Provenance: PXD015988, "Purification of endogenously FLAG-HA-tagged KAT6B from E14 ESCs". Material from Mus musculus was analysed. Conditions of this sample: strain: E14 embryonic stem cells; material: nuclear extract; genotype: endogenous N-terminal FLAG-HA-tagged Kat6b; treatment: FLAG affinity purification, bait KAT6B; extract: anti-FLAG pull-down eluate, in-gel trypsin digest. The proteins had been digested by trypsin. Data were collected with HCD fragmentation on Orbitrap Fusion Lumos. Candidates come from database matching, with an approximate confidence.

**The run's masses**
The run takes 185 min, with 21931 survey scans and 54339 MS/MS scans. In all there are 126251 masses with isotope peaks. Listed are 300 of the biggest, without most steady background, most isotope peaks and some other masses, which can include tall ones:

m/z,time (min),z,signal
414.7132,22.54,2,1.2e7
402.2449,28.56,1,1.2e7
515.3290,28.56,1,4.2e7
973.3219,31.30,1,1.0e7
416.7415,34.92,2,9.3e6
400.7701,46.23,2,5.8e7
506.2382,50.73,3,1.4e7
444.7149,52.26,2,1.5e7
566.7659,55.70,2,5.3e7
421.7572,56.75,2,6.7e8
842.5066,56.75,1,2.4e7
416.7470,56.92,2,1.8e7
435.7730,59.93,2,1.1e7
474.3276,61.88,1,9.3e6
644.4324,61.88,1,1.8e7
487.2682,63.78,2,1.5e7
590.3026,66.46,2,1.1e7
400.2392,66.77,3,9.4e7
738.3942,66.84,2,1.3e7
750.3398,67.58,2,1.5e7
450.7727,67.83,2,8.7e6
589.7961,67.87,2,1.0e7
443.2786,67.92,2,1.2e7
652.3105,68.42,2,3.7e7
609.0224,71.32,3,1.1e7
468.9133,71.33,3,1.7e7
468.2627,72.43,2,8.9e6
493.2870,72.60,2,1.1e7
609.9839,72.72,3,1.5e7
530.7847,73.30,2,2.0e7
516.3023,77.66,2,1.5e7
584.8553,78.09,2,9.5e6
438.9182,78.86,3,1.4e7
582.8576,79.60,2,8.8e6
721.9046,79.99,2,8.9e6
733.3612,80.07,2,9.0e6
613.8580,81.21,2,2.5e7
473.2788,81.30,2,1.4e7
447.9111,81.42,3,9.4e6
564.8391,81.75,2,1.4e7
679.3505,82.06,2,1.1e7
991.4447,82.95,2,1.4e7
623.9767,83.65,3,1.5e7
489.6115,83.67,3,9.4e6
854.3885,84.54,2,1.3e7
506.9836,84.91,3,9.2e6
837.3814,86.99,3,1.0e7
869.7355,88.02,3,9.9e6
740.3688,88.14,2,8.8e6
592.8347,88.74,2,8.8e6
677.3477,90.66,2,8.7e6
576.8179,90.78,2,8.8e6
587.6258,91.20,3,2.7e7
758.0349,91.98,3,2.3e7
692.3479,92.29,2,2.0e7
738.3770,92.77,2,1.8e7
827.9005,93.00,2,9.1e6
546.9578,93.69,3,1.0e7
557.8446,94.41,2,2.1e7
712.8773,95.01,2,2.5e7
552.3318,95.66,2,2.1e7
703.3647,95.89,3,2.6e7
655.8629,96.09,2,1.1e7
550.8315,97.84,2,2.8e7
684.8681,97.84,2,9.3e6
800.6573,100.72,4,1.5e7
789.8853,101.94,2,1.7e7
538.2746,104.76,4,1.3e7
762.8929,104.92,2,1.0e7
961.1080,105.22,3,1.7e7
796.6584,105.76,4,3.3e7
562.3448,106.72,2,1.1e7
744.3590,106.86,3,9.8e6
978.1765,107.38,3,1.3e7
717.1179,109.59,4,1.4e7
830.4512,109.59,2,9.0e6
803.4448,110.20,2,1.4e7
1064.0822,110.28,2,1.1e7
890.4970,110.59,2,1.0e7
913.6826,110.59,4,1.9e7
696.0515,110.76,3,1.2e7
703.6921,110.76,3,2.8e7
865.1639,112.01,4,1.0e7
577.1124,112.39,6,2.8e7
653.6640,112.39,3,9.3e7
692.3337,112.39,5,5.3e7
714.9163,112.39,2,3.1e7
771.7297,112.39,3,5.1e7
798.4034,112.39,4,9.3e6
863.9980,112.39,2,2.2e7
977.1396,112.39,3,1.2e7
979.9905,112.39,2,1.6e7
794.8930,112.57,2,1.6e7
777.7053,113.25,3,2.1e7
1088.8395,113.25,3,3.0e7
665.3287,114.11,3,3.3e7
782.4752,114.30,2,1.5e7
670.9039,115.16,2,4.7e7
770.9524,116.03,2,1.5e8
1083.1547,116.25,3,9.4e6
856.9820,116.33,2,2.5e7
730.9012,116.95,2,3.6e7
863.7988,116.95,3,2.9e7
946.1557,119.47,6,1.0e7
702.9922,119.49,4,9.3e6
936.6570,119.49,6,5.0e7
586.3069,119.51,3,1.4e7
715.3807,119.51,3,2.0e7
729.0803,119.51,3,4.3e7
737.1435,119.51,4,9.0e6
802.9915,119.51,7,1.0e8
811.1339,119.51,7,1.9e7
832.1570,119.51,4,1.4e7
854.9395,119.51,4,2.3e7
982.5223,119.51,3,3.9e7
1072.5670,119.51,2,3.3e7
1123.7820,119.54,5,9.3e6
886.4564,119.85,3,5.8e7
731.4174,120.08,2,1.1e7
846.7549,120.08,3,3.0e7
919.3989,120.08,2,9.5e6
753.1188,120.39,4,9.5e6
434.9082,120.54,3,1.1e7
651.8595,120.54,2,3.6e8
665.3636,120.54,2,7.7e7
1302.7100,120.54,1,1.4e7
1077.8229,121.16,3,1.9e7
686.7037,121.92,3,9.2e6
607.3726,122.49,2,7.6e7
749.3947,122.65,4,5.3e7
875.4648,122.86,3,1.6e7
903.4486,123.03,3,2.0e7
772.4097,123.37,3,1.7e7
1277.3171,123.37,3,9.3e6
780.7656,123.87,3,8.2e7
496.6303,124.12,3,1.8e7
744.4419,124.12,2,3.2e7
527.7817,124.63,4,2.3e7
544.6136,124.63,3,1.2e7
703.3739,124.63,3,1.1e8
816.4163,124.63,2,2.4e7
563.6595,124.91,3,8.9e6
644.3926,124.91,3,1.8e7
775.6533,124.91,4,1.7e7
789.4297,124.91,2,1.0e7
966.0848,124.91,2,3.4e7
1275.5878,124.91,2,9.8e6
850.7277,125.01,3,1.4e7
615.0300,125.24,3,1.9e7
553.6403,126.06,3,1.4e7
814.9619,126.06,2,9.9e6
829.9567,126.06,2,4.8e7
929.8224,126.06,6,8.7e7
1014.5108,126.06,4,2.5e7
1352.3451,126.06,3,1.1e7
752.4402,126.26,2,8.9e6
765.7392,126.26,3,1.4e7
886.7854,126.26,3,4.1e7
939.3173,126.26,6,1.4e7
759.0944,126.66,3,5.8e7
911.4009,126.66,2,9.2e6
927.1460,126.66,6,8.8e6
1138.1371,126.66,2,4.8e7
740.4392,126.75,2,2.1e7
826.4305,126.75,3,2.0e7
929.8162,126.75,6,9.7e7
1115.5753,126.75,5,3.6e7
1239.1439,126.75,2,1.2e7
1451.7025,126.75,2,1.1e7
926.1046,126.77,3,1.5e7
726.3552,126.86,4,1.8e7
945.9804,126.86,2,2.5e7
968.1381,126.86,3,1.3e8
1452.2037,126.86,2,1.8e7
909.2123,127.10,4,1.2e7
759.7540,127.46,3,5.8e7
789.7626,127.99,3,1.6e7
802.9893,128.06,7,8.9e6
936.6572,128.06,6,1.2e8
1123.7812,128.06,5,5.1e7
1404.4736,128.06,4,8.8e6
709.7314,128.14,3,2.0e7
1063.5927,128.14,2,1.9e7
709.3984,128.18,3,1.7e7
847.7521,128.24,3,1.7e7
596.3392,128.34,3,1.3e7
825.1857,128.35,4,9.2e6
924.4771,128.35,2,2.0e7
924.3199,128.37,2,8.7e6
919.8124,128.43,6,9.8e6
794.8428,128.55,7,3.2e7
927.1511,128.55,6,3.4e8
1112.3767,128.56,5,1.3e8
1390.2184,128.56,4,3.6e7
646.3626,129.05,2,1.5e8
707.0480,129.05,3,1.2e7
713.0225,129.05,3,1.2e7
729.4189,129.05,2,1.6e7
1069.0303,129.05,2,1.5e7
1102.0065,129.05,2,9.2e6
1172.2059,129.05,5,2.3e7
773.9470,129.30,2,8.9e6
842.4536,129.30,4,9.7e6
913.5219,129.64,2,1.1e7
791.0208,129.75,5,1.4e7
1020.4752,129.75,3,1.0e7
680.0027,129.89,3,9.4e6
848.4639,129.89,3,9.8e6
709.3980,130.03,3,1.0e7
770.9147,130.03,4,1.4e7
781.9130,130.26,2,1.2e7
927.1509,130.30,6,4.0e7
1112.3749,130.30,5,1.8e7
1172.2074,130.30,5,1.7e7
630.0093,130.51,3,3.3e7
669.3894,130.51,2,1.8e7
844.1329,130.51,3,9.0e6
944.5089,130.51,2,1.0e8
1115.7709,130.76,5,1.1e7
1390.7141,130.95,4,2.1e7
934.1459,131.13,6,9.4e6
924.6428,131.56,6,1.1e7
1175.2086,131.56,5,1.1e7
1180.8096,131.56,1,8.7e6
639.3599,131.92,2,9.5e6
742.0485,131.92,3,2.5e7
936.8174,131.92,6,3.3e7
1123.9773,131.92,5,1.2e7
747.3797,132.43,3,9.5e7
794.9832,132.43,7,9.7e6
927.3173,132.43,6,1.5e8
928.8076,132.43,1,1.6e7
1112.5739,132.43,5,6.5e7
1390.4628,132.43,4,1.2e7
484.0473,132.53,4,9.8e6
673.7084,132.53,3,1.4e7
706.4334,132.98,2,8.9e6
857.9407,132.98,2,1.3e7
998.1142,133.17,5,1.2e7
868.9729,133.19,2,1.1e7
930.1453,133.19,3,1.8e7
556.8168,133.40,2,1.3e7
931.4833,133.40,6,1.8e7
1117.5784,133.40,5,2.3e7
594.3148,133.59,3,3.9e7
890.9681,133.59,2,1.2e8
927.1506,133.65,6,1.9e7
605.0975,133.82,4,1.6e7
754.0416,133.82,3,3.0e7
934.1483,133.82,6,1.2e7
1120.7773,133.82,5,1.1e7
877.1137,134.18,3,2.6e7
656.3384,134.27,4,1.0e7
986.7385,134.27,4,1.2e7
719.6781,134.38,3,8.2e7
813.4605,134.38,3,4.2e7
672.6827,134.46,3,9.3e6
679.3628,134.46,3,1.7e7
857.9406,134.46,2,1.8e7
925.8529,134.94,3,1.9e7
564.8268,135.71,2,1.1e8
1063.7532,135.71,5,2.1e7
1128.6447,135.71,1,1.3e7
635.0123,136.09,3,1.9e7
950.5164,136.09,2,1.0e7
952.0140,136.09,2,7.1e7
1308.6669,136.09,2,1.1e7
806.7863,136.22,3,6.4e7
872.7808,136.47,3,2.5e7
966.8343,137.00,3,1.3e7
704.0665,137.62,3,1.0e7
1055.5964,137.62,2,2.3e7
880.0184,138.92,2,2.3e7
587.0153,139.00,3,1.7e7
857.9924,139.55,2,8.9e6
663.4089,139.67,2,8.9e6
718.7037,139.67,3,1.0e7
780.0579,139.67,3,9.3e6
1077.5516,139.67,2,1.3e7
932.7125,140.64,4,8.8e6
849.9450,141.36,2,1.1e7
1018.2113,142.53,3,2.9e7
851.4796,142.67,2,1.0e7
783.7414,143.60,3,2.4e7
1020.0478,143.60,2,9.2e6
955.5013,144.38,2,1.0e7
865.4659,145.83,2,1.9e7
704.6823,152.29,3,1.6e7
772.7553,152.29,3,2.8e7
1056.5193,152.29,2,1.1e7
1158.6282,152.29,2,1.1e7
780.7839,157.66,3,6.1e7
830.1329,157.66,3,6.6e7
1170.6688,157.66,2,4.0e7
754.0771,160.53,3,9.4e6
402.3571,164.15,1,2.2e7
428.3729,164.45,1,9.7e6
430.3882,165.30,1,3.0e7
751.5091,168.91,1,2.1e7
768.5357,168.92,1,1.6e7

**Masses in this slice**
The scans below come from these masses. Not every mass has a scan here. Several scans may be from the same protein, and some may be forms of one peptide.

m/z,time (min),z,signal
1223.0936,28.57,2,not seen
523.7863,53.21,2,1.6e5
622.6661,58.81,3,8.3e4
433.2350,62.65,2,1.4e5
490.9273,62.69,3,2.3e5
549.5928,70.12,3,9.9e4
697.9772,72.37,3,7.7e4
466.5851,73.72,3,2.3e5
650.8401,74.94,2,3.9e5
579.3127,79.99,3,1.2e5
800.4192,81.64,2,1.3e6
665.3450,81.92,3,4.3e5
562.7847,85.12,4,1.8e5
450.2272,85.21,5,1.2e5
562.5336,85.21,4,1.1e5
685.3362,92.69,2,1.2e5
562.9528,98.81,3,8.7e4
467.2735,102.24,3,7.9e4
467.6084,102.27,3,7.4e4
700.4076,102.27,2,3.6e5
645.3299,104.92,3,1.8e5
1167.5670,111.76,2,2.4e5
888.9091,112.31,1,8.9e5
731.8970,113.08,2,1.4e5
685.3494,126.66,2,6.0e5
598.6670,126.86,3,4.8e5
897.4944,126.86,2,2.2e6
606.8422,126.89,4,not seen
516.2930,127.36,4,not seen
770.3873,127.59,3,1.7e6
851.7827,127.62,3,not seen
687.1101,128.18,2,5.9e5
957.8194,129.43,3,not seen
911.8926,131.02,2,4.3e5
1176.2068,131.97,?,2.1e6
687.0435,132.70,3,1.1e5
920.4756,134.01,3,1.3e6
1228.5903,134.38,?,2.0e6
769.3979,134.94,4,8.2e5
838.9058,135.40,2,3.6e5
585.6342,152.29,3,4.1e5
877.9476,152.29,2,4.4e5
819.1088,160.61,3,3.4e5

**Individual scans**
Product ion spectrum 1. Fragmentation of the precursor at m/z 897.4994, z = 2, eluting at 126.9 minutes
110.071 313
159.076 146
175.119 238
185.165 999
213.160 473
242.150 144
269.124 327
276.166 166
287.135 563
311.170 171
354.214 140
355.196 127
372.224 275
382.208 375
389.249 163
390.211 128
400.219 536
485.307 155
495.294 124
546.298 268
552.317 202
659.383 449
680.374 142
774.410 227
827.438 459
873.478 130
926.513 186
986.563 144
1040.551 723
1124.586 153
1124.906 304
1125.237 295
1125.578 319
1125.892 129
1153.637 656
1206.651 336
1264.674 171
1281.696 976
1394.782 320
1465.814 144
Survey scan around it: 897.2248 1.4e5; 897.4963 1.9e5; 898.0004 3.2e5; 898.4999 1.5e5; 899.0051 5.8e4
Ions assigned: 159.076 (internal GT) | 175.119 (y1) | 242.150 (internal IQ) | 276.166 (y2) | 287.135 (internal GGTA) | 311.170 (b4-H2O) | 372.224 (y3-NH3) | 382.208 (b5-H2O) | 389.249 (y3) | 400.219 (b5) | 495.294 (b6-H2O) | 552.317 (y4) | 680.374 (y5) | 827.438 (y6) | 926.513 (y7) | 1040.551 (y8) | 1153.637 (y9) | 1264.674 (y10-NH3) | 1281.696 (y10) | 1394.782 (y11) | 1465.814 (y12)
Best match: IGGTAIQLNVFQYLTR (99%)
Source protein: Nucleoporin NUP188 (Nup188, Q6ZQH8)

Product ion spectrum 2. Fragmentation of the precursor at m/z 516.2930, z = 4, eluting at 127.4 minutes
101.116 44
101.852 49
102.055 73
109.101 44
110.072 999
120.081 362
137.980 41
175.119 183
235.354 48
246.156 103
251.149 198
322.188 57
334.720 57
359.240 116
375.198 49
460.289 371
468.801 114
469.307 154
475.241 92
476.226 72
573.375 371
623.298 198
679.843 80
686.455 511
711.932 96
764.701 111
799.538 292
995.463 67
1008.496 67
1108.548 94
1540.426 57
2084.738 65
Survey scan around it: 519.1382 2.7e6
Ions assigned: 102.055 (E immonium) | 110.072 (H immonium) | 120.081 (F immonium) | 175.119 (y1) | 246.156 (y2) | 251.149 (internal LH) | 322.188 (internal ALH) | 359.240 (y3) | 460.289 (y4) | 468.801 (y8++) | 469.307 (y8++ isotope) | 475.241 (b4-H2O) | 476.226 (b4-NH3) | 573.375 (y5) | 623.298 (b5-NH3) | 679.843 (b12-NH3++) | 686.455 (y6) | 799.538 (y7) | 995.463 (b9-NH3) | 1108.548 (b10-NH3)
Best match: QNLHFTEAALHLLLTLAR isolated at M+1 (80%); alternatively QN[Deamidated]LHFTEAALHLLLTLAR (5%); alternatively something unlisted (15%)
Source protein: Nucleoporin NUP188 (Nup188, Q6ZQH8)

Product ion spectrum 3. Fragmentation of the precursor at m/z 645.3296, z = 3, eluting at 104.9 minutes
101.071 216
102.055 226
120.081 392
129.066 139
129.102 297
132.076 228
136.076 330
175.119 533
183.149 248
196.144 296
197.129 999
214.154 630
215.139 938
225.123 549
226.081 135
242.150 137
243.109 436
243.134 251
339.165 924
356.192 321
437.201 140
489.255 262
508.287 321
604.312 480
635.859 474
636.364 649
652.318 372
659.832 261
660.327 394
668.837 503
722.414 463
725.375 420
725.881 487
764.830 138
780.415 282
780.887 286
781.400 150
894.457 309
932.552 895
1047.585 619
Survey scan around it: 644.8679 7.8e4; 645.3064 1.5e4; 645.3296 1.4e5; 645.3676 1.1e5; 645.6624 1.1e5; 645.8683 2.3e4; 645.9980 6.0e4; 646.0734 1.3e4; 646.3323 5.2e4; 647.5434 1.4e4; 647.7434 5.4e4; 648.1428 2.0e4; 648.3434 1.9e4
Ions assigned: 101.071 (Q immonium) | 102.055 (a1) | 136.076 (Y immonium) | 175.119 (y1) | 214.154 (internal QI-CO) | 215.139 (a2) | 225.123 (b2-H2O) | 242.150 (internal QI) | 243.109 (internal NQ) | 243.134 (b2) | 339.165 (b3-H2O) | 356.192 (internal LNQ) | 489.255 (y3) | 604.312 (y9++) | 652.318 (y4) | 659.832 (y10-H2O++) | 660.327 (y10-NH3++) | 668.837 (y10++) | 725.375 (y11++) | 725.881 (y11++ isotope) | 780.415 (y5) | 780.887 (y12-NH3++) | 894.457 (y6)
Best match: ELNQIEAELNKYWQR (99%)
Source protein: Nucleoporin NUP188 (Nup188, Q6ZQH8)

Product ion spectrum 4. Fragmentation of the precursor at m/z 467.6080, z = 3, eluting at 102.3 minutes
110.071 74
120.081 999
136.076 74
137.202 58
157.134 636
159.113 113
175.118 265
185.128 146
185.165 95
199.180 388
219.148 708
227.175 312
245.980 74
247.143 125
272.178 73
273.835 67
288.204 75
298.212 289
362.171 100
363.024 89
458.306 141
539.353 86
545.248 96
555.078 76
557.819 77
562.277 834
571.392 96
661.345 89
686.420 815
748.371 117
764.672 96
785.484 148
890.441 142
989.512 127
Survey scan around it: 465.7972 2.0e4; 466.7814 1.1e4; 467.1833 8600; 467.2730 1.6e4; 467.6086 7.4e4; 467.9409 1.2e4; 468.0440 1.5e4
Ions assigned: 157.134 (a2) | 175.118 (y1) | 185.128 (b2) | 288.204 (y2) | 298.212 (b3) | 545.248 (y4-NH3) | 562.277 (y4) | 661.345 (y5) | 748.371 (y6) | 890.441 (y8) | 989.512 (y9)
Best match: ALLLVAASVNC[Carbamidomethyl]LR isolated at M+1 (99%)
Source protein: Nucleoporin NUP188 (Nup188, Q6ZQH8)

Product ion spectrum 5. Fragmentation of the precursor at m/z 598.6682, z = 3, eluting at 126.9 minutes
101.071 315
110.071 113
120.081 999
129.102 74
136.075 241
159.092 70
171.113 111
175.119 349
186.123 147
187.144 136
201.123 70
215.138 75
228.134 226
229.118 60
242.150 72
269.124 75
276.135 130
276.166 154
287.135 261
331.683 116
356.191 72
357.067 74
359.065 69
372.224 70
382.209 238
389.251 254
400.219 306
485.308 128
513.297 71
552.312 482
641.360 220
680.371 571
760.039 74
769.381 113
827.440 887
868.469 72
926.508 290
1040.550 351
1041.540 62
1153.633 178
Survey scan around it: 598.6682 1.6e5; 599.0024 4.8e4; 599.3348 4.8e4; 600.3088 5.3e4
The same neutral mass as scan 1, at another charge and at about the same time. Shared peaks include that scan's y2, y3, y4, y5, y6, y7, y8 and y9.
Ions assigned: 101.071 (Q immonium) | 120.081 (F immonium) | 136.075 (Y immonium) | 171.113 (b2) | 175.119 (y1) | 186.123 (y3-H2O++) | 187.144 (internal LT-CO) | 215.138 (internal LT) | 228.134 (b3) | 242.150 (internal IQ) | 276.135 (internal FQ) | 276.166 (y2) | 287.135 (internal GGTA) | 331.683 (y5-H2O++) | 356.191 (internal QLN) | 372.224 (y3-NH3) | 382.209 (b5-H2O) | 389.251 (y3) | 400.219 (b5) | 485.308 (a6) | 513.297 (b6) | 552.312 (y4) | 641.360 (b7) | 680.371 (y5) | 827.440 (y6) | 926.508 (y7) | 1040.550 (y8) | 1153.633 (y9)
Best match: IGGTAIQLNVFQYLTR (99%)
Source protein: Nucleoporin NUP188 (Nup188, Q6ZQH8)

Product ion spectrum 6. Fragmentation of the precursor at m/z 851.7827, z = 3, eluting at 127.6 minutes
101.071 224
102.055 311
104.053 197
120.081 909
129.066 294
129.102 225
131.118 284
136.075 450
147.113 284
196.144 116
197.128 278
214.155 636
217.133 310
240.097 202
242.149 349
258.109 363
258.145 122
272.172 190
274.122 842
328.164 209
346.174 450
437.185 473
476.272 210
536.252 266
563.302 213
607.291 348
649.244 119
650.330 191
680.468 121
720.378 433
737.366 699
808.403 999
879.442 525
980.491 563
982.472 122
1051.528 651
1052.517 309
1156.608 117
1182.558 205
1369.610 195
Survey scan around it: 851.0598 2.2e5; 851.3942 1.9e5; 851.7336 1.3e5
Ions assigned: -
Best match: none found

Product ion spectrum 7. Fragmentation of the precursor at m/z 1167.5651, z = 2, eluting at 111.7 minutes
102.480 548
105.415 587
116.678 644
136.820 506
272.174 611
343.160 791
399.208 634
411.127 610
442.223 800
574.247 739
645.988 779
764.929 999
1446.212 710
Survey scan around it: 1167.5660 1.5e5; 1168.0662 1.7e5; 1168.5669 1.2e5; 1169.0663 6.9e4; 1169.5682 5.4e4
Ions assigned: 343.160 (b3) | 399.208 (y3) | 442.223 (b4)
Best match: DVQVNLGYLC[Carbamidomethyl]QAC[Carbamidomethyl]TSLLHSR (60%); alternatively something unlisted (40%)
Source protein: Nucleoporin NUP188 (Nup188, Q6ZQH8), if the peptide is right

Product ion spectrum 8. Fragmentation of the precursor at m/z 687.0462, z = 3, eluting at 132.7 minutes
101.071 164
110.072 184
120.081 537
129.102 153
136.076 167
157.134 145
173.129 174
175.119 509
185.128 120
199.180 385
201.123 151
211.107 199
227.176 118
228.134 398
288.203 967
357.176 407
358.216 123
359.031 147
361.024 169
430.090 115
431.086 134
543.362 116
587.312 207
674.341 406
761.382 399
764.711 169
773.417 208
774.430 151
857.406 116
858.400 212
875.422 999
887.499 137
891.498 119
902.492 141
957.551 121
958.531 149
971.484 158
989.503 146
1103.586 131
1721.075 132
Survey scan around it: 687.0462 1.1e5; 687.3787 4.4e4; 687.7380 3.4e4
Ions assigned: 101.071 (Q immonium) | 120.081 (F immonium) | 157.134 (internal LA-CO) | 175.119 (y1) | 185.128 (internal LA) | 199.180 (internal LL-CO) | 211.107 (b2-NH3) | 227.176 (internal LL) | 228.134 (b2) | 288.203 (y2) | 357.176 (b3) | 587.312 (y5) | 674.341 (y6) | 761.382 (y7) | 773.417 (b7) | 857.406 (y8-H2O) | 858.400 (y8-NH3) | 875.422 (y8) | 957.551 (b9) | 971.484 (y9-NH3)
Best match: VQEVIFGLALLNSSSPDLR isolated at M+1 (99%)
Source protein: CCR4-NOT transcription complex subunit 1 (Cnot1, Q6ZQ08)

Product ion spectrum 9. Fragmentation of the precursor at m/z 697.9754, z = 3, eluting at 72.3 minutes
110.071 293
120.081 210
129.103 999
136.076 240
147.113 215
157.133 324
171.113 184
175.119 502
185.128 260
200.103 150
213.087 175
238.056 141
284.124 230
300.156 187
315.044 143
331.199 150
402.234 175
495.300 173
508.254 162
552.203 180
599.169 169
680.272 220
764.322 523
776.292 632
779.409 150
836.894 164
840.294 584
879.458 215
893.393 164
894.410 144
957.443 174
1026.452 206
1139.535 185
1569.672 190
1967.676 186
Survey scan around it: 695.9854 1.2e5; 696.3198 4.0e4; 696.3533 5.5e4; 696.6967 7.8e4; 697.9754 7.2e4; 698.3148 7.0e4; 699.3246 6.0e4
Ions assigned: 110.071 (H immonium) | 120.081 (F immonium) | 175.119 (y1) | 508.254 (b4) | 552.203 (y4) | 680.272 (y5) | 776.292 (y6-CH4SO) | 840.294 (y6) | 893.393 (b15-NH3++) | 1026.452 (b9) | 1139.535 (b10)
Best match: ELHQFAQDGLIC[Carbamidomethyl]QDM[Oxidation]DR (90%)
Source protein: Nucleoporin NUP188 (Nup188, Q6ZQH8)

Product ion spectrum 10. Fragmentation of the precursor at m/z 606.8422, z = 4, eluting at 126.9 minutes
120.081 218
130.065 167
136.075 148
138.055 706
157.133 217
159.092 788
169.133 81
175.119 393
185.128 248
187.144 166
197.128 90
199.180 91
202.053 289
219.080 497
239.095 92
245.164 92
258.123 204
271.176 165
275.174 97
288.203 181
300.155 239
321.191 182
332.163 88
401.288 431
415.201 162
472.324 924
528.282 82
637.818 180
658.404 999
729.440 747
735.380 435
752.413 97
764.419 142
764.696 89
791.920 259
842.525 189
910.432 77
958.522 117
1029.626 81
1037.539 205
Ions assigned: 157.133 (internal LA-CO) | 159.092 (W immonium) | 169.133 (internal PV-CO) | 175.119 (y1) | 185.128 (internal LA) | 197.128 (internal PV) | 219.080 (b2) | 258.123 (internal AW) | 271.176 (y2-NH3) | 288.203 (y2) | 321.191 (y5-NH3++) | 332.163 (b3) | 401.288 (y3) | 415.201 (b4-H2O) | 472.324 (y4) | 528.282 (b15+++) | 658.404 (y5) | 729.440 (y6) | 735.380 (b14++) | 791.920 (b15++) | 842.525 (y7)
Best match: AM[Oxidation]LTLGDIPHHAPVLLAWALLR (90%)
Source protein: Nucleoporin NUP188 (Nup188, Q6ZQH8)

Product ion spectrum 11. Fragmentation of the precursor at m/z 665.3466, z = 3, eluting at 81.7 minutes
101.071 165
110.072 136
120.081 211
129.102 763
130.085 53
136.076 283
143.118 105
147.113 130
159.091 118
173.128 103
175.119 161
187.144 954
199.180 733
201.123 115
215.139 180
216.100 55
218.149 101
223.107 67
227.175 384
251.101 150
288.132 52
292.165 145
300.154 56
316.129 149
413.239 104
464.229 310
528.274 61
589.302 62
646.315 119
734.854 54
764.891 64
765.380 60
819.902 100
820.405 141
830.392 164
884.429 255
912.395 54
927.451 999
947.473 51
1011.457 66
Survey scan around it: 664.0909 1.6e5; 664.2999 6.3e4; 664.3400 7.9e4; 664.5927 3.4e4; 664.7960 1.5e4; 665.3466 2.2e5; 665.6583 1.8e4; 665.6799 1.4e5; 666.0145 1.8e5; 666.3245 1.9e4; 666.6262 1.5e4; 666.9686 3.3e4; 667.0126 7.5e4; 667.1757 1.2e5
Ions assigned: 136.076 (Y immonium) | 173.128 (internal LS-CO) | 175.119 (y1) | 199.180 (a2) | 201.123 (internal LS) | 223.107 (y4-NH3++) | 227.175 (b2) | 251.101 (internal SY) | 292.165 (internal YK) | 300.154 (internal LEG) | 413.239 (b4) | 464.229 (y9++) | 528.274 (y10++) | 646.315 (y6) | 734.854 (y13++) | 819.902 (y15++) | 820.405 (y15++ isotope) | 830.392 (y8) | 884.429 (y16++) | 927.451 (y9)
Best match: LLEGLSYYKPPSPSSAER (99%)
Source protein: Nucleoporin NUP188 (Nup188, Q6ZQH8)

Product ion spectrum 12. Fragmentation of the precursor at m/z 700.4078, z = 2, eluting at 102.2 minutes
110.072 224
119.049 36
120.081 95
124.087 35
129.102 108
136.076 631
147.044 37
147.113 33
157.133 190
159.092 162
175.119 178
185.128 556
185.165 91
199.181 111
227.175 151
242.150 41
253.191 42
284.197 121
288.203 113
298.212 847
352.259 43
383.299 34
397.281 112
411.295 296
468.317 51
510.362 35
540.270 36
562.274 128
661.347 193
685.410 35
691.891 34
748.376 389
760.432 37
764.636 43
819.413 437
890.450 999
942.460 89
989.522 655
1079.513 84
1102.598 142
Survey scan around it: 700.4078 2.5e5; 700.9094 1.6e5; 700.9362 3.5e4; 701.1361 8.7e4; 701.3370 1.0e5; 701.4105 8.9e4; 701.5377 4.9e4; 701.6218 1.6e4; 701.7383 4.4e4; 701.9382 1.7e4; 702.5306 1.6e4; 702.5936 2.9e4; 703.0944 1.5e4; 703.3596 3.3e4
Ions assigned: 157.133 (a2) | 175.119 (y1) | 185.128 (b2) | 199.181 (internal LL-CO) | 227.175 (internal LL) | 242.150 (internal VAA) | 284.197 (internal LVA) | 288.203 (y2) | 298.212 (b3) | 383.299 (a4) | 397.281 (internal LLVA) | 411.295 (b4) | 510.362 (b5) | 562.274 (y4) | 661.347 (y5) | 691.891 (precursor-NH3++) | 748.376 (y6) | 819.413 (y7) | 890.450 (y8) | 989.522 (y9) | 1102.598 (y10)
Best match: ALLLVAASVNC[Carbamidomethyl]LR (99%)
Source protein: Nucleoporin NUP188 (Nup188, Q6ZQH8)

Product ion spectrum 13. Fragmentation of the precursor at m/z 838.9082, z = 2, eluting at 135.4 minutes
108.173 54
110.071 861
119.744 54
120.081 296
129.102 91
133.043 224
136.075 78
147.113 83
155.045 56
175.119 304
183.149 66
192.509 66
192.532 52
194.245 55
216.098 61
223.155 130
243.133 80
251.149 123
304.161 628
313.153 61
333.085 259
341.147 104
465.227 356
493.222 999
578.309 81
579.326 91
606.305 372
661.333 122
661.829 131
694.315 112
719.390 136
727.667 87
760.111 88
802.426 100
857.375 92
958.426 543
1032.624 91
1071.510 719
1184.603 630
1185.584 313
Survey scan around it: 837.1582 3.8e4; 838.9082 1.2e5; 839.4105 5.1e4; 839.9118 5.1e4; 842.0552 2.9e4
Ions assigned: 110.071 (H immonium) | 120.081 (F immonium) | 136.075 (Y immonium) | 175.119 (y1) | 223.155 (internal LH-CO) | 251.149 (internal LH) | 304.161 (y2) | 465.227 (a4) | 493.222 (b4) | 578.309 (a5) | 606.305 (b5) | 661.333 (y10++) | 661.829 (y10++ isotope) | 694.315 (y5) | 719.390 (b6) | 802.426 (b7-H2O) | 857.375 (y6) | 958.426 (y7) | 1071.510 (y8) | 1184.603 (y9)
Best match: C[Pyro-carbamidomethyl]VLHLLTYFQDER (70%); alternatively something unlisted (30%)
Source protein: Nucleoporin NUP188 (Nup188, Q6ZQH8), if the peptide is right

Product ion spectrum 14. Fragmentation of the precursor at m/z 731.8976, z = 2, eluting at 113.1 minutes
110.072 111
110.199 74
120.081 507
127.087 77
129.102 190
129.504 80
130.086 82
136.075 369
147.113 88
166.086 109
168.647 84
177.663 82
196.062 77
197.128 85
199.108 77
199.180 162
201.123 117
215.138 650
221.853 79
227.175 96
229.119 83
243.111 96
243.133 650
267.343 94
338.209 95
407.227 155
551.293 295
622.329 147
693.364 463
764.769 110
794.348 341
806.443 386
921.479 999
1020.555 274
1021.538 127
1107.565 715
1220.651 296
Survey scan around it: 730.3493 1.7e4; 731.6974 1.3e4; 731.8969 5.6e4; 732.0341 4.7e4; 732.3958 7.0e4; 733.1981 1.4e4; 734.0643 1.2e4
Ions assigned: 120.081 (F immonium) | 199.180 (internal LL-CO) | 201.123 (internal LS) | 215.138 (a2) | 227.175 (internal LL) | 229.119 (internal DL) | 243.133 (b2) | 338.209 (b3-H2O) | 551.293 (y4) | 622.329 (y5) | 693.364 (y6) | 806.443 (y7) | 921.479 (y8) | 1020.555 (y9) | 1107.565 (y10) | 1220.651 (y11)
Best match: ELLSVDLAAFQTR (99%)
Source protein: mRNA export factor GLE1 (Gle1, Q8R322)

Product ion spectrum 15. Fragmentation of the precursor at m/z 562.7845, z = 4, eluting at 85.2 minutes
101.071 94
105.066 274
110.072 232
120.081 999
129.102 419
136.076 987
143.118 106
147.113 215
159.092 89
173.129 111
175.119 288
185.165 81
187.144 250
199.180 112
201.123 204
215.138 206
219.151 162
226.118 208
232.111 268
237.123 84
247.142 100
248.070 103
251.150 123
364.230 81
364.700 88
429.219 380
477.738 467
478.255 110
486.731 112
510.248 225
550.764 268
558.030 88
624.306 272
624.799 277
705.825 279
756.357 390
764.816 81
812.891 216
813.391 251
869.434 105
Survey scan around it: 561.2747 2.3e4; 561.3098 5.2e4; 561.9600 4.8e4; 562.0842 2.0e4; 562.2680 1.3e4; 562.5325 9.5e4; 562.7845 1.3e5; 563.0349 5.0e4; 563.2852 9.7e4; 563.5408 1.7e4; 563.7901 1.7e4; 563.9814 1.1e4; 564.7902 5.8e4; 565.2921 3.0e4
Ions assigned: 101.071 (Q immonium) | 110.072 (H immonium) | 120.081 (F immonium) | 136.076 (Y immonium) | 175.119 (y1) | 187.144 (internal LT-CO) | 215.138 (internal LT) | 232.111 (a2) | 251.150 (internal LH) | 364.230 (internal LHL) | 364.700 (y5++) | 429.219 (y6++) | 477.738 (y7-H2O++) | 486.731 (y7++) | 510.248 (b4) | 550.764 (y8++) | 558.030 (precursor-H2O++++) | 624.306 (y9++) | 705.825 (y10++) | 756.357 (y11++) | 812.891 (y12++) | 813.391 (y12++ isotope) | 869.434 (y13++)
Best match: C[Carbamidomethyl]VLHLLTYFQDERHPYR isolated at M+1 (99%)
Source protein: Nucleoporin NUP188 (Nup188, Q6ZQH8)

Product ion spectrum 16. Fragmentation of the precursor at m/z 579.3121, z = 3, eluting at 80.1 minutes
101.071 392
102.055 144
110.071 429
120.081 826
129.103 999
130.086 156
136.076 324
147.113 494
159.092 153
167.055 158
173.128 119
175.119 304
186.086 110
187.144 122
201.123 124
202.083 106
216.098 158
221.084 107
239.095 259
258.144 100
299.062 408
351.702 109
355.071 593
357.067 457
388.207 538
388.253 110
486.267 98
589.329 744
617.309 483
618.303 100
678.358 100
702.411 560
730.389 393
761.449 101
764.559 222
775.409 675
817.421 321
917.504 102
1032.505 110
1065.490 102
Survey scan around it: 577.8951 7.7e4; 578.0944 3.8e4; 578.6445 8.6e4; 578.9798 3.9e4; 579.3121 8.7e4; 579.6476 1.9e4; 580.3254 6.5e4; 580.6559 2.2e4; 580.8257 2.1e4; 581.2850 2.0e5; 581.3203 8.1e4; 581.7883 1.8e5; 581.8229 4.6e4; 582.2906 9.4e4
Ions assigned: -
Best match: no confident match

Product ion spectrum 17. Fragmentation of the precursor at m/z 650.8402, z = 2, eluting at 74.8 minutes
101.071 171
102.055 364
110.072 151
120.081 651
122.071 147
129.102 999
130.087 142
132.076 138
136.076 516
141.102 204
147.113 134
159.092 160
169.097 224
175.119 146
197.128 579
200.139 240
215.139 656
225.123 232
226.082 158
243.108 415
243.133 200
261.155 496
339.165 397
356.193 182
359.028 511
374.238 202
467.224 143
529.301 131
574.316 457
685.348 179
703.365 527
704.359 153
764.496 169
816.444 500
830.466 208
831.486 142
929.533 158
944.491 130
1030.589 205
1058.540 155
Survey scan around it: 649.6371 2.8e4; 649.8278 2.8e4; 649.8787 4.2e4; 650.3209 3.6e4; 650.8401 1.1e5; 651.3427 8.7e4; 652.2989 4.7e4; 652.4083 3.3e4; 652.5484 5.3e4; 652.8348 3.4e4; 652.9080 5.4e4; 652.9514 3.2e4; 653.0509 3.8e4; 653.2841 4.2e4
Against scan 3, this peptide measures about 633.30 Da lighter. The peaks in common include that scan's b2. Shifted by that mass: scan 3's y5 to 147.113 (y1 here), y6 to 261.155 (y2 here).
Ions assigned: 101.071 (Q immonium) | 102.055 (a1) | 129.102 (y1-H2O) | 130.087 (y1-NH3) | 147.113 (y1) | 215.139 (a2) | 225.123 (b2-H2O) | 243.108 (internal NQ) | 243.133 (b2) | 261.155 (y2) | 339.165 (b3-H2O) | 356.193 (internal LNQ) | 374.238 (y3) | 467.224 (b4-H2O) | 574.316 (y5) | 685.348 (y6-H2O) | 703.365 (y6) | 816.444 (y7) | 944.491 (y8) | 1058.540 (y9)
Best match: ELNQIEAELNK (99%)
Source protein: Nucleoporin NUP188 (Nup188, Q6ZQH8)

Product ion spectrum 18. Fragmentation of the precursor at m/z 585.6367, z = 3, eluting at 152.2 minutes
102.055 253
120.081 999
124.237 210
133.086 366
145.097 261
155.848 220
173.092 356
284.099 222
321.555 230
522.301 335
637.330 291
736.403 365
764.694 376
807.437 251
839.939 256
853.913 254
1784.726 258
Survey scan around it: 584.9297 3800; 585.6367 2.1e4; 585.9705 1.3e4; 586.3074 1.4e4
Ions assigned: 102.055 (E immonium) | 120.081 (F immonium) | 145.097 (a2) | 173.092 (b2) | 522.301 (y4) | 637.330 (y5) | 736.403 (y6) | 807.437 (y7)
Best match: TATALDVFEAVDSFLR (90%)
Source protein: SCAN domain containing 3 (Zbed5, B2RPU8)

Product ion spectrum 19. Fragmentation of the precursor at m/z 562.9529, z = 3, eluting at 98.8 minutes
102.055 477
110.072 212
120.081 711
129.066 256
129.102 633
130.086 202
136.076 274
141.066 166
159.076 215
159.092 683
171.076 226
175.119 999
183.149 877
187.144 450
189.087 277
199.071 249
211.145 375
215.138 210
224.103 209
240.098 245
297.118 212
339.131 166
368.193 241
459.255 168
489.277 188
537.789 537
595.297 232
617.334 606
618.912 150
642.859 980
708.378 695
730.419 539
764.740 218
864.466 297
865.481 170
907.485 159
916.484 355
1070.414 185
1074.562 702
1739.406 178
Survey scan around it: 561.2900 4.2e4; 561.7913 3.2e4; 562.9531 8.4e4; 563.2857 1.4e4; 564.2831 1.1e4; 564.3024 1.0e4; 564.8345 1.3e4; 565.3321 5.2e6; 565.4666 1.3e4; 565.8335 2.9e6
Ions assigned: 102.055 (a1) | 141.066 (internal SA-H2O) | 159.076 (internal SA) | 159.092 (W immonium) | 175.119 (y1) | 183.149 (internal PL-CO) | 189.087 (a2) | 199.071 (b2-H2O) | 211.145 (internal PL) | 489.277 (y4) | 537.789 (y9++) | 617.334 (y5) | 642.859 (y11++) | 730.419 (y6) | 916.484 (y7) | 1074.562 (y9)
Best match: ESADPLSAWLQDAKR (99%)
Source protein: Plectin (Plec, Q9QXS1)

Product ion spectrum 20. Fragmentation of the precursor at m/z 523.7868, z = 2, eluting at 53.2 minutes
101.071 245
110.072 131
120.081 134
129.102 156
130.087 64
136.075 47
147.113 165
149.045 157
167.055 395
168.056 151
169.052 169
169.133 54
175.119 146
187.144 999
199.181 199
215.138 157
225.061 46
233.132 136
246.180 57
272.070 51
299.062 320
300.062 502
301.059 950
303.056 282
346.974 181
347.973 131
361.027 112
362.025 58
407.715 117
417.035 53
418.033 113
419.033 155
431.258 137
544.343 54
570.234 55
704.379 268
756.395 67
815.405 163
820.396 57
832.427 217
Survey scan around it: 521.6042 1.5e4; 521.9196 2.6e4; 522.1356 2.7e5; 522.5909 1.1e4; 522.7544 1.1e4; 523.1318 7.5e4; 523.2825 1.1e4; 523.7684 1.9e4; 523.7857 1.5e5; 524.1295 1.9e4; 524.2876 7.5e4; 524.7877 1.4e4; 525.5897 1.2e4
Ions assigned: 101.071 (Q immonium) | 129.102 (y1-H2O) | 130.087 (y1-NH3) | 147.113 (y1) | 187.144 (a2) | 215.138 (b2) | 246.180 (y2) | 431.258 (y4) | 544.343 (y5) | 704.379 (y6) | 815.405 (y7-NH3) | 832.427 (y7)
Best match: TLQC[Carbamidomethyl]LNAVK (99%)
Source protein: Nucleoporin NUP188 (Nup188, Q6ZQH8)

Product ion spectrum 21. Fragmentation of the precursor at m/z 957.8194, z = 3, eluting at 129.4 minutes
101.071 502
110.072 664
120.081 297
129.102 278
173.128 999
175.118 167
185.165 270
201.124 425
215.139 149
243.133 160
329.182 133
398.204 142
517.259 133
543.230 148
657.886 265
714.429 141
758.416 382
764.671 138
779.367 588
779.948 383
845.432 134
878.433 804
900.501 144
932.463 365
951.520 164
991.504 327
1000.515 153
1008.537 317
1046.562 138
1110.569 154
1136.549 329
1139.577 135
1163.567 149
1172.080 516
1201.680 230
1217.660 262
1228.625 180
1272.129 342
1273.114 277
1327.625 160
Ions assigned: 101.071 (Q immonium) | 110.072 (H immonium) | 120.081 (F immonium) | 173.128 (a2) | 175.118 (y1) | 201.124 (b2) | 215.139 (internal LE-CO) | 243.133 (internal LE) | 329.182 (b3) | 398.204 (b4-H2O) | 900.501 (y7) | 991.504 (y17-NH3++) | 1136.549 (y19++) | 1163.567 (y20-NH3++) | 1172.080 (y20++) | 1217.660 (y10) | 1228.625 (y21++) | 1272.129 (y22++)
Best match: TVQSLAC[Carbamidomethyl]LEEADHTVGFILQLSHFR (90%)
Source protein: Nucleoporin NUP188 (Nup188, Q6ZQH8)

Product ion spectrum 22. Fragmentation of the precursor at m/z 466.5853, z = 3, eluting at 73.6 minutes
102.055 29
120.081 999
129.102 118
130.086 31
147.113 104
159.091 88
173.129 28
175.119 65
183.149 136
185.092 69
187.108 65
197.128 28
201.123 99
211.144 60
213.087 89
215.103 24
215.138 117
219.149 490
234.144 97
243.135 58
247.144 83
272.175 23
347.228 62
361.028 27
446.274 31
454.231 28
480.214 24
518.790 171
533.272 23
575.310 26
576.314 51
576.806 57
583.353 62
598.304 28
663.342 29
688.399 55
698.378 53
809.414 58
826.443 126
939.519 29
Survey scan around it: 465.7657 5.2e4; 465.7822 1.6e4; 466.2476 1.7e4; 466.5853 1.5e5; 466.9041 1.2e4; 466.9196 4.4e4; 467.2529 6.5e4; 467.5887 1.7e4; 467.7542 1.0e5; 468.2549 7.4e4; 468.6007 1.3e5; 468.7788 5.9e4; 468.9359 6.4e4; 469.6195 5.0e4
Ions assigned: 120.081 (F immonium) | 129.102 (y1-H2O) | 130.086 (y1-NH3) | 147.113 (y1) | 173.129 (internal LS-CO) | 183.149 (internal PI-CO) | 185.092 (internal DP-CO) | 187.108 (internal VD-CO) | 201.123 (internal LS) | 211.144 (internal PI) | 213.087 (internal DP) | 215.103 (internal VD) | 215.138 (y4-NH3++) | 219.149 (a2) | 234.144 (y2) | 247.144 (b2) | 347.228 (y3) | 454.231 (internal DPIQ) | 518.790 (y9++) | 576.314 (y10++) | 583.353 (y5) | 698.378 (y6) | 809.414 (y7-NH3) | 826.443 (y7) | 939.519 (y8)
Best match: FVDPIQDHVLSK (99%)
Source protein: Afadin (Afdn, Q9QZQ1)

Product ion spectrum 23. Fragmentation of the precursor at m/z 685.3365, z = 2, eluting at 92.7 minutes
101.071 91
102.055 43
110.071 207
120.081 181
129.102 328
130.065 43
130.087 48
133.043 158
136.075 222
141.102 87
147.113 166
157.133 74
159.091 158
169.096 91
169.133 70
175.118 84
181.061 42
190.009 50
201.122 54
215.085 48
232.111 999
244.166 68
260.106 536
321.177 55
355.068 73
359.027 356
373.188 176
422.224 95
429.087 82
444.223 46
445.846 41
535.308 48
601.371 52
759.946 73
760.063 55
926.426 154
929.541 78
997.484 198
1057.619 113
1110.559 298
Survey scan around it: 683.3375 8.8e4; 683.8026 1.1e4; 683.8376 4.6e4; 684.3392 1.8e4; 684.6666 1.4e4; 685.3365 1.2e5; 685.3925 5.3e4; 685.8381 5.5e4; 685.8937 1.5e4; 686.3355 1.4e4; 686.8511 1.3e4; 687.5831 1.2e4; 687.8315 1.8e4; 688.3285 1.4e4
Ions assigned: 102.055 (E immonium) | 120.081 (F immonium) | 129.102 (y1-H2O) | 130.087 (y1-NH3) | 133.043 (a1) | 147.113 (y1) | 232.111 (a2) | 260.106 (b2) | 321.177 (y3) | 373.188 (b3) | 422.224 (y4) | 444.223 (b4) | 535.308 (y5) | 997.484 (y9) | 1110.559 (y10)
Best match: C[Carbamidomethyl]VLAFEDLTSSK (99%)
Source protein: mRNA export factor GLE1 (Gle1, Q8R322)

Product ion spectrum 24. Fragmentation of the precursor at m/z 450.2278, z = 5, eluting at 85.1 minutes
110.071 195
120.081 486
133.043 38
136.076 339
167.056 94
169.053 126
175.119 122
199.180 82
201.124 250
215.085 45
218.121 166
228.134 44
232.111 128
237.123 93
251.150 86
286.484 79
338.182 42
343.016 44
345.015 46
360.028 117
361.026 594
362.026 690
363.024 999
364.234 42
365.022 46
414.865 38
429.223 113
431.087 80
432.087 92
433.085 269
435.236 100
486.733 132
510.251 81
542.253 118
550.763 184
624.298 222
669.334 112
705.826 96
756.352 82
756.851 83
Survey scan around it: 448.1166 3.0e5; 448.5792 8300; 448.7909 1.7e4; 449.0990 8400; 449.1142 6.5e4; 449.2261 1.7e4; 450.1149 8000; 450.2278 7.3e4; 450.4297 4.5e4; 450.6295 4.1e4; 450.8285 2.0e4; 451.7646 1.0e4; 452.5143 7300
Ions assigned: 110.071 (H immonium) | 120.081 (F immonium) | 133.043 (a1) | 136.076 (Y immonium) | 175.119 (y1) | 218.121 (y3++) | 232.111 (a2) | 251.150 (internal LH) | 286.484 (y6+++) | 338.182 (y2) | 364.234 (internal LHL) | 429.223 (y6++) | 435.236 (y3) | 486.733 (y7++) | 510.251 (b4) | 542.253 (y8-NH3++) | 550.763 (y8++) | 624.298 (y9++) | 705.826 (y10++) | 756.352 (y11++) | 756.851 (y11++ isotope)
Best match: C[Carbamidomethyl]VLHLLTYFQDERHPYR (99%)
Source protein: Nucleoporin NUP188 (Nup188, Q6ZQH8)

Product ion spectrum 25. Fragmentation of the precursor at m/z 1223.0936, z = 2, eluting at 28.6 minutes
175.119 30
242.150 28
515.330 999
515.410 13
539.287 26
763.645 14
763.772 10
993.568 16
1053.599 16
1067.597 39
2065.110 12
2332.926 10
Ions assigned: -
Best match: no reliable match

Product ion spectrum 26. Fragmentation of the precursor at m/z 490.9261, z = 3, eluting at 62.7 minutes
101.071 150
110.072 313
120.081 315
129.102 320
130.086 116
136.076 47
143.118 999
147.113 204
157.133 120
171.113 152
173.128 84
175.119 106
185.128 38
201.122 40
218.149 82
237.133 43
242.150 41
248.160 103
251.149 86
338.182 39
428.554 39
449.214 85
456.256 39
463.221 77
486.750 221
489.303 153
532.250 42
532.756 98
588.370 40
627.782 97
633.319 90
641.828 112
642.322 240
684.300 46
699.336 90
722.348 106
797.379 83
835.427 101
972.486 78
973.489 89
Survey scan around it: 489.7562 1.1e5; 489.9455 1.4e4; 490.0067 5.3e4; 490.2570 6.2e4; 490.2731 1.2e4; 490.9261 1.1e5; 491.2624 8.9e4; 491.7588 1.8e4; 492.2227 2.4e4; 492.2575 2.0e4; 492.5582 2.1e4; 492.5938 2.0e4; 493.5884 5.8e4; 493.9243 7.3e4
Ions assigned: 101.071 (Q immonium) | 110.072 (H immonium) | 120.081 (F immonium) | 129.102 (y1-H2O) | 130.086 (y1-NH3) | 143.118 (a2) | 147.113 (y1) | 171.113 (b2) | 201.122 (y2-NH3) | 218.149 (y2) | 237.133 (internal VH) | 242.150 (internal LQ) | 251.149 (internal HI) | 338.182 (internal TVH) | 486.750 (y8++) | 641.828 (y11-H2O++) | 642.322 (y11-NH3++) | 722.348 (y6) | 835.427 (y7) | 972.486 (y8) | 973.489 (y8 isotope)
Best match: GLQTVHINENFAK (99%)
Source protein: SNW domain-containing protein 1 (Snw1, Q9CSN1)

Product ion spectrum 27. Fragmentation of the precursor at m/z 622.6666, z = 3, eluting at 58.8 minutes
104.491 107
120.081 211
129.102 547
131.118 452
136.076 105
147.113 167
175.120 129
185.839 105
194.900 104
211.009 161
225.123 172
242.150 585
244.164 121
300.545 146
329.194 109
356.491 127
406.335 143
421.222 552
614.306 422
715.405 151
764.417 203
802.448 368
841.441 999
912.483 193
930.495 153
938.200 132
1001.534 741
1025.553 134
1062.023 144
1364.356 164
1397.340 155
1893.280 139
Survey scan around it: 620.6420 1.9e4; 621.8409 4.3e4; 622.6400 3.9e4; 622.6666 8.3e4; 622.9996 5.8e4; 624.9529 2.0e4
Ions assigned: 129.102 (y1-H2O) | 147.113 (y1) | 242.150 (internal GLA) | 244.164 (y2) | 421.222 (b8++) | 614.306 (b5) | 841.441 (b8) | 912.483 (y8) | 1025.553 (b10)
Best match: RC[Carbamidomethyl]PSILGGLAPEKDQPK (90%)
Source protein: CCR4-NOT transcription complex subunit 1 (Cnot1, Q6ZQ08)

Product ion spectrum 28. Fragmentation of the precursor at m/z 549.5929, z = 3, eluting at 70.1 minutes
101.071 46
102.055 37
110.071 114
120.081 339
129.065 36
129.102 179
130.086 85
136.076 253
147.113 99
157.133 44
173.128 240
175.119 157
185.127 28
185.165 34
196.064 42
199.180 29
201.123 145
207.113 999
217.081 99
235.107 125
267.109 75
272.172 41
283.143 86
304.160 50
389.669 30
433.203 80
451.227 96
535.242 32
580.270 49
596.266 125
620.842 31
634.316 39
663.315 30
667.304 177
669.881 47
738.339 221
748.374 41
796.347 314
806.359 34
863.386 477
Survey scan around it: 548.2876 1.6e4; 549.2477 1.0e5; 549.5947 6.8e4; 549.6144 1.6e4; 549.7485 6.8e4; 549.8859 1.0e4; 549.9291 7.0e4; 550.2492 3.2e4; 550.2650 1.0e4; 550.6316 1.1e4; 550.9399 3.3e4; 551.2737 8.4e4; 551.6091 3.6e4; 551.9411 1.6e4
Ions assigned: 102.055 (E immonium) | 110.071 (H immonium) | 136.076 (Y immonium) | 175.119 (y1) | 267.109 (b2) | 304.160 (y2) | 389.669 (b7-H2O++) | 433.203 (y3) | 451.227 (b4) | 580.270 (b5) | 596.266 (y4) | 663.315 (b6-H2O) | 667.304 (y5) | 738.339 (y6) | 796.347 (b7)
Best match: HEAIETDIAAYEER (99%)
Source protein: Spectrin beta chain, non-erythrocytic 1 (Sptbn1, Q62261)

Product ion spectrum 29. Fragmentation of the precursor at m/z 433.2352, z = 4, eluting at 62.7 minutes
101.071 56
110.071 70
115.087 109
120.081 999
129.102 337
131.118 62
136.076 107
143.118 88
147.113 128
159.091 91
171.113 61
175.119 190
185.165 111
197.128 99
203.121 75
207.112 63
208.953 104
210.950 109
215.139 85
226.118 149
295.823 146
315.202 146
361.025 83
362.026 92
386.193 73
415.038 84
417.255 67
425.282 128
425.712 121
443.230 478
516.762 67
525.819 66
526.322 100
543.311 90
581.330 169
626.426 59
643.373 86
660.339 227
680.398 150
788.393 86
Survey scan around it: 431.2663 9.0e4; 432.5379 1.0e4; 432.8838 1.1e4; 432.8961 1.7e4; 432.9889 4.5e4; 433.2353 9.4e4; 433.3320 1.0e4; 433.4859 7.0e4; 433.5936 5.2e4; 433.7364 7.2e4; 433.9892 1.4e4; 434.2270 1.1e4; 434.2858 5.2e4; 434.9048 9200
Ions assigned: -
Best match: no confident match

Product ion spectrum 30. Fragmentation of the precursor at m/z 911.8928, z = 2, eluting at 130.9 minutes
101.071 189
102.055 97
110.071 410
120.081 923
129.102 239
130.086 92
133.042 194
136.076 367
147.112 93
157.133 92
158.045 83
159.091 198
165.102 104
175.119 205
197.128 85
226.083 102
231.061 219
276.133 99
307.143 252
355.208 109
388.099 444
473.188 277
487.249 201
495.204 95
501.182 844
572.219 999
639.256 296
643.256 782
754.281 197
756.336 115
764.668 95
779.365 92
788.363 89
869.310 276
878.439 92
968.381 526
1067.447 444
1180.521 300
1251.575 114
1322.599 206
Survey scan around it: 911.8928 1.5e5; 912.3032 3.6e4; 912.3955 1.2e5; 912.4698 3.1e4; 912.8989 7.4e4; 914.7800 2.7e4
Ions assigned: -
Best match: no confident match

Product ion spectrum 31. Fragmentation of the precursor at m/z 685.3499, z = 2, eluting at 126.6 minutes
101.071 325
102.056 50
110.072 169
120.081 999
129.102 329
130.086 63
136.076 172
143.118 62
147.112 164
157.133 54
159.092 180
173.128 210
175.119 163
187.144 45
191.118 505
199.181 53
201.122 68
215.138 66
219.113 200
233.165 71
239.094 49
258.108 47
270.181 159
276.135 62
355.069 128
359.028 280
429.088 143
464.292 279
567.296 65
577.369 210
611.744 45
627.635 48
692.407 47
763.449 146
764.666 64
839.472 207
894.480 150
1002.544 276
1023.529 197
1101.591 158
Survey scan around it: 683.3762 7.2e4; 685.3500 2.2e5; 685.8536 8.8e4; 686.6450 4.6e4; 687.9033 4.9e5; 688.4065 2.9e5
Ions assigned: 101.071 (Q immonium) | 102.056 (E immonium) | 120.081 (F immonium) | 129.102 (y1-H2O) | 130.086 (y1-NH3) | 147.112 (y1) | 159.092 (W immonium) | 191.118 (a2) | 219.113 (b2) | 258.108 (internal QE) | 276.135 (internal FQ) | 464.292 (y4) | 567.296 (y9-H2O++) | 577.369 (y5) | 763.449 (y6) | 894.480 (y7) | 1023.529 (y8)
Best match: AFQEMWLGFLK (99%)
Source protein: Nucleolar complex protein 4 homolog (Noc4l, Q8BHY2)

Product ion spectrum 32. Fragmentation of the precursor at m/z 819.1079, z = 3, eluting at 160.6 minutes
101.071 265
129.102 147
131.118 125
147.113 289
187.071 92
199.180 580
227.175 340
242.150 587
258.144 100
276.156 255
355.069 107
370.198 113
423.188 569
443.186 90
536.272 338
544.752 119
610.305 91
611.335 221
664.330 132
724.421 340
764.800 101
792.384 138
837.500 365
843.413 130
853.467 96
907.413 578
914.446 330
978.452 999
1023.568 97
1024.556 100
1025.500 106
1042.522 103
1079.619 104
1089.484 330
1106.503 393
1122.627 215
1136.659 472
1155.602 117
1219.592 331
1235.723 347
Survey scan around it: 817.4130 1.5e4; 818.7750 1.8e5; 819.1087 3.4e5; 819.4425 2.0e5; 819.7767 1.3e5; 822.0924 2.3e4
Ions assigned: 101.071 (Q immonium) | 129.102 (y1-H2O) | 147.113 (y1) | 187.071 (internal EG) | 199.180 (a2) | 227.175 (b2) | 242.150 (internal LQ) | 258.144 (y2-H2O) | 276.156 (y2) | 423.188 (y3) | 443.186 (internal QADQ) | 536.272 (y4) | 544.752 (y9-H2O++) | 610.305 (y10++) | 664.330 (y5) | 724.421 (b7) | 792.384 (y6) | 837.500 (b8) | 843.413 (y7-CH4SO) | 907.413 (y7) | 978.452 (y8) | 1079.619 (b10) | 1089.484 (y9-NH3) | 1106.503 (y9) | 1136.659 (b11) | 1155.602 (y10-CH4SO) | 1219.592 (y10) | 1235.723 (b12)
Best match: ILGPLTEILEGVLQADQQLM[Oxidation]EK isolated at M+1 (99%)
Source protein: Nucleoporin NUP188 (Nup188, Q6ZQH8)

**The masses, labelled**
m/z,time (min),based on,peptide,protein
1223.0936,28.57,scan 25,unlabelled,-
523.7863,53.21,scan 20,TLQC[Carbamidomethyl]LNAVK,Nup188
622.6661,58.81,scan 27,RC[Carbamidomethyl]PSILGGLAPEKDQPK,Cnot1
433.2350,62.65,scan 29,unlabelled,-
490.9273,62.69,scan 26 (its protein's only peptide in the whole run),GLQTVHINENFAK,Snw1 (rests on one peptide)
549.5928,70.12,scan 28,HEAIETDIAAYEER,Sptbn1
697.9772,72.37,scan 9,ELHQFAQDGLIC[Carbamidomethyl]QDM[Oxidation]DR,Nup188
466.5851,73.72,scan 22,FVDPIQDHVLSK,Afdn
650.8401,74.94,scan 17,ELNQIEAELNK,Nup188
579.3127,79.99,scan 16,unlabelled,-
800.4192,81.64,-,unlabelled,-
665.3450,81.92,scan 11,LLEGLSYYKPPSPSSAER,Nup188
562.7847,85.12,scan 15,C[Carbamidomethyl]VLHLLTYFQDERHPYR isolated at M+1,Nup188
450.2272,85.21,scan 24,C[Carbamidomethyl]VLHLLTYFQDERHPYR,Nup188
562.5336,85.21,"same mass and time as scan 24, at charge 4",C[Carbamidomethyl]VLHLLTYFQDERHPYR,Nup188
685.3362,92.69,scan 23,C[Carbamidomethyl]VLAFEDLTSSK,Gle1
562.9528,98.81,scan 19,ESADPLSAWLQDAKR,Plec
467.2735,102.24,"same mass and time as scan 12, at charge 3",ALLLVAASVNC[Carbamidomethyl]LR,Nup188
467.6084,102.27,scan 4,ALLLVAASVNC[Carbamidomethyl]LR isolated at M+1,Nup188
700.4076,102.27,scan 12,ALLLVAASVNC[Carbamidomethyl]LR,Nup188
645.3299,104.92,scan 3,ELNQIEAELNKYWQR,Nup188
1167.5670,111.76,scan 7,DVQVNLGYLC[Carbamidomethyl]QAC[Carbamidomethyl]TSLLHSR (uncertain),"Nup188, if the peptide is right"
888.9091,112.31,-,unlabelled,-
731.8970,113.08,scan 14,ELLSVDLAAFQTR,Gle1
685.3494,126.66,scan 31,AFQEMWLGFLK,Noc4l
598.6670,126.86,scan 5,IGGTAIQLNVFQYLTR,Nup188
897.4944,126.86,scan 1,IGGTAIQLNVFQYLTR,Nup188
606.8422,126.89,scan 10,AM[Oxidation]LTLGDIPHHAPVLLAWALLR,Nup188
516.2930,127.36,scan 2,QNLHFTEAALHLLLTLAR isolated at M+1 (uncertain),Nup188
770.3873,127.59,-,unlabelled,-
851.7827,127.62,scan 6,unlabelled,-
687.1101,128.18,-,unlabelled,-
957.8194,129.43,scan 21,TVQSLAC[Carbamidomethyl]LEEADHTVGFILQLSHFR,Nup188
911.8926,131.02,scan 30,unlabelled,-
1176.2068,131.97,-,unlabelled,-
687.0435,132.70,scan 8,VQEVIFGLALLNSSSPDLR isolated at M+1,Cnot1
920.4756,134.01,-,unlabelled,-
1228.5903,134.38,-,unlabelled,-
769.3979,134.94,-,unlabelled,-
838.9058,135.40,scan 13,C[Pyro-carbamidomethyl]VLHLLTYFQDER (uncertain),"Nup188, if the peptide is right"
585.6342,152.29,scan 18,TATALDVFEAVDSFLR,Zbed5
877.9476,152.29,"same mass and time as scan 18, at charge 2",TATALDVFEAVDSFLR,Zbed5
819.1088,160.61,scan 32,ILGPLTEILEGVLQADQQLM[Oxidation]EK isolated at M+1,Nup188

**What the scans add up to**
- Scans 1, 2, 3, 4, 5, 9, 10, 11, 12, 15, 17, 20, 21, 24 and 32: 12 peptides of Nucleoporin NUP188 (Nup188, Q6ZQH8). These scans cover residues 28-60, 139-155, 292-330, 345-360, 1142-1154, 1180-1201, 1328-1345 and 1430-1463 of its 1759 residues. Scans 7 and 13 may belong here too.
- Scans 8 and 27: 2 peptides of CCR4-NOT transcription complex subunit 1 (Cnot1, Q6ZQ08). These scans cover residues 124-142 and 623-639 of its 2375 residues.
- Scans 14 and 23: 2 peptides of mRNA export factor GLE1 (Gle1, Q8R322). These scans cover residues 272-284 and 401-412 of its 699 residues.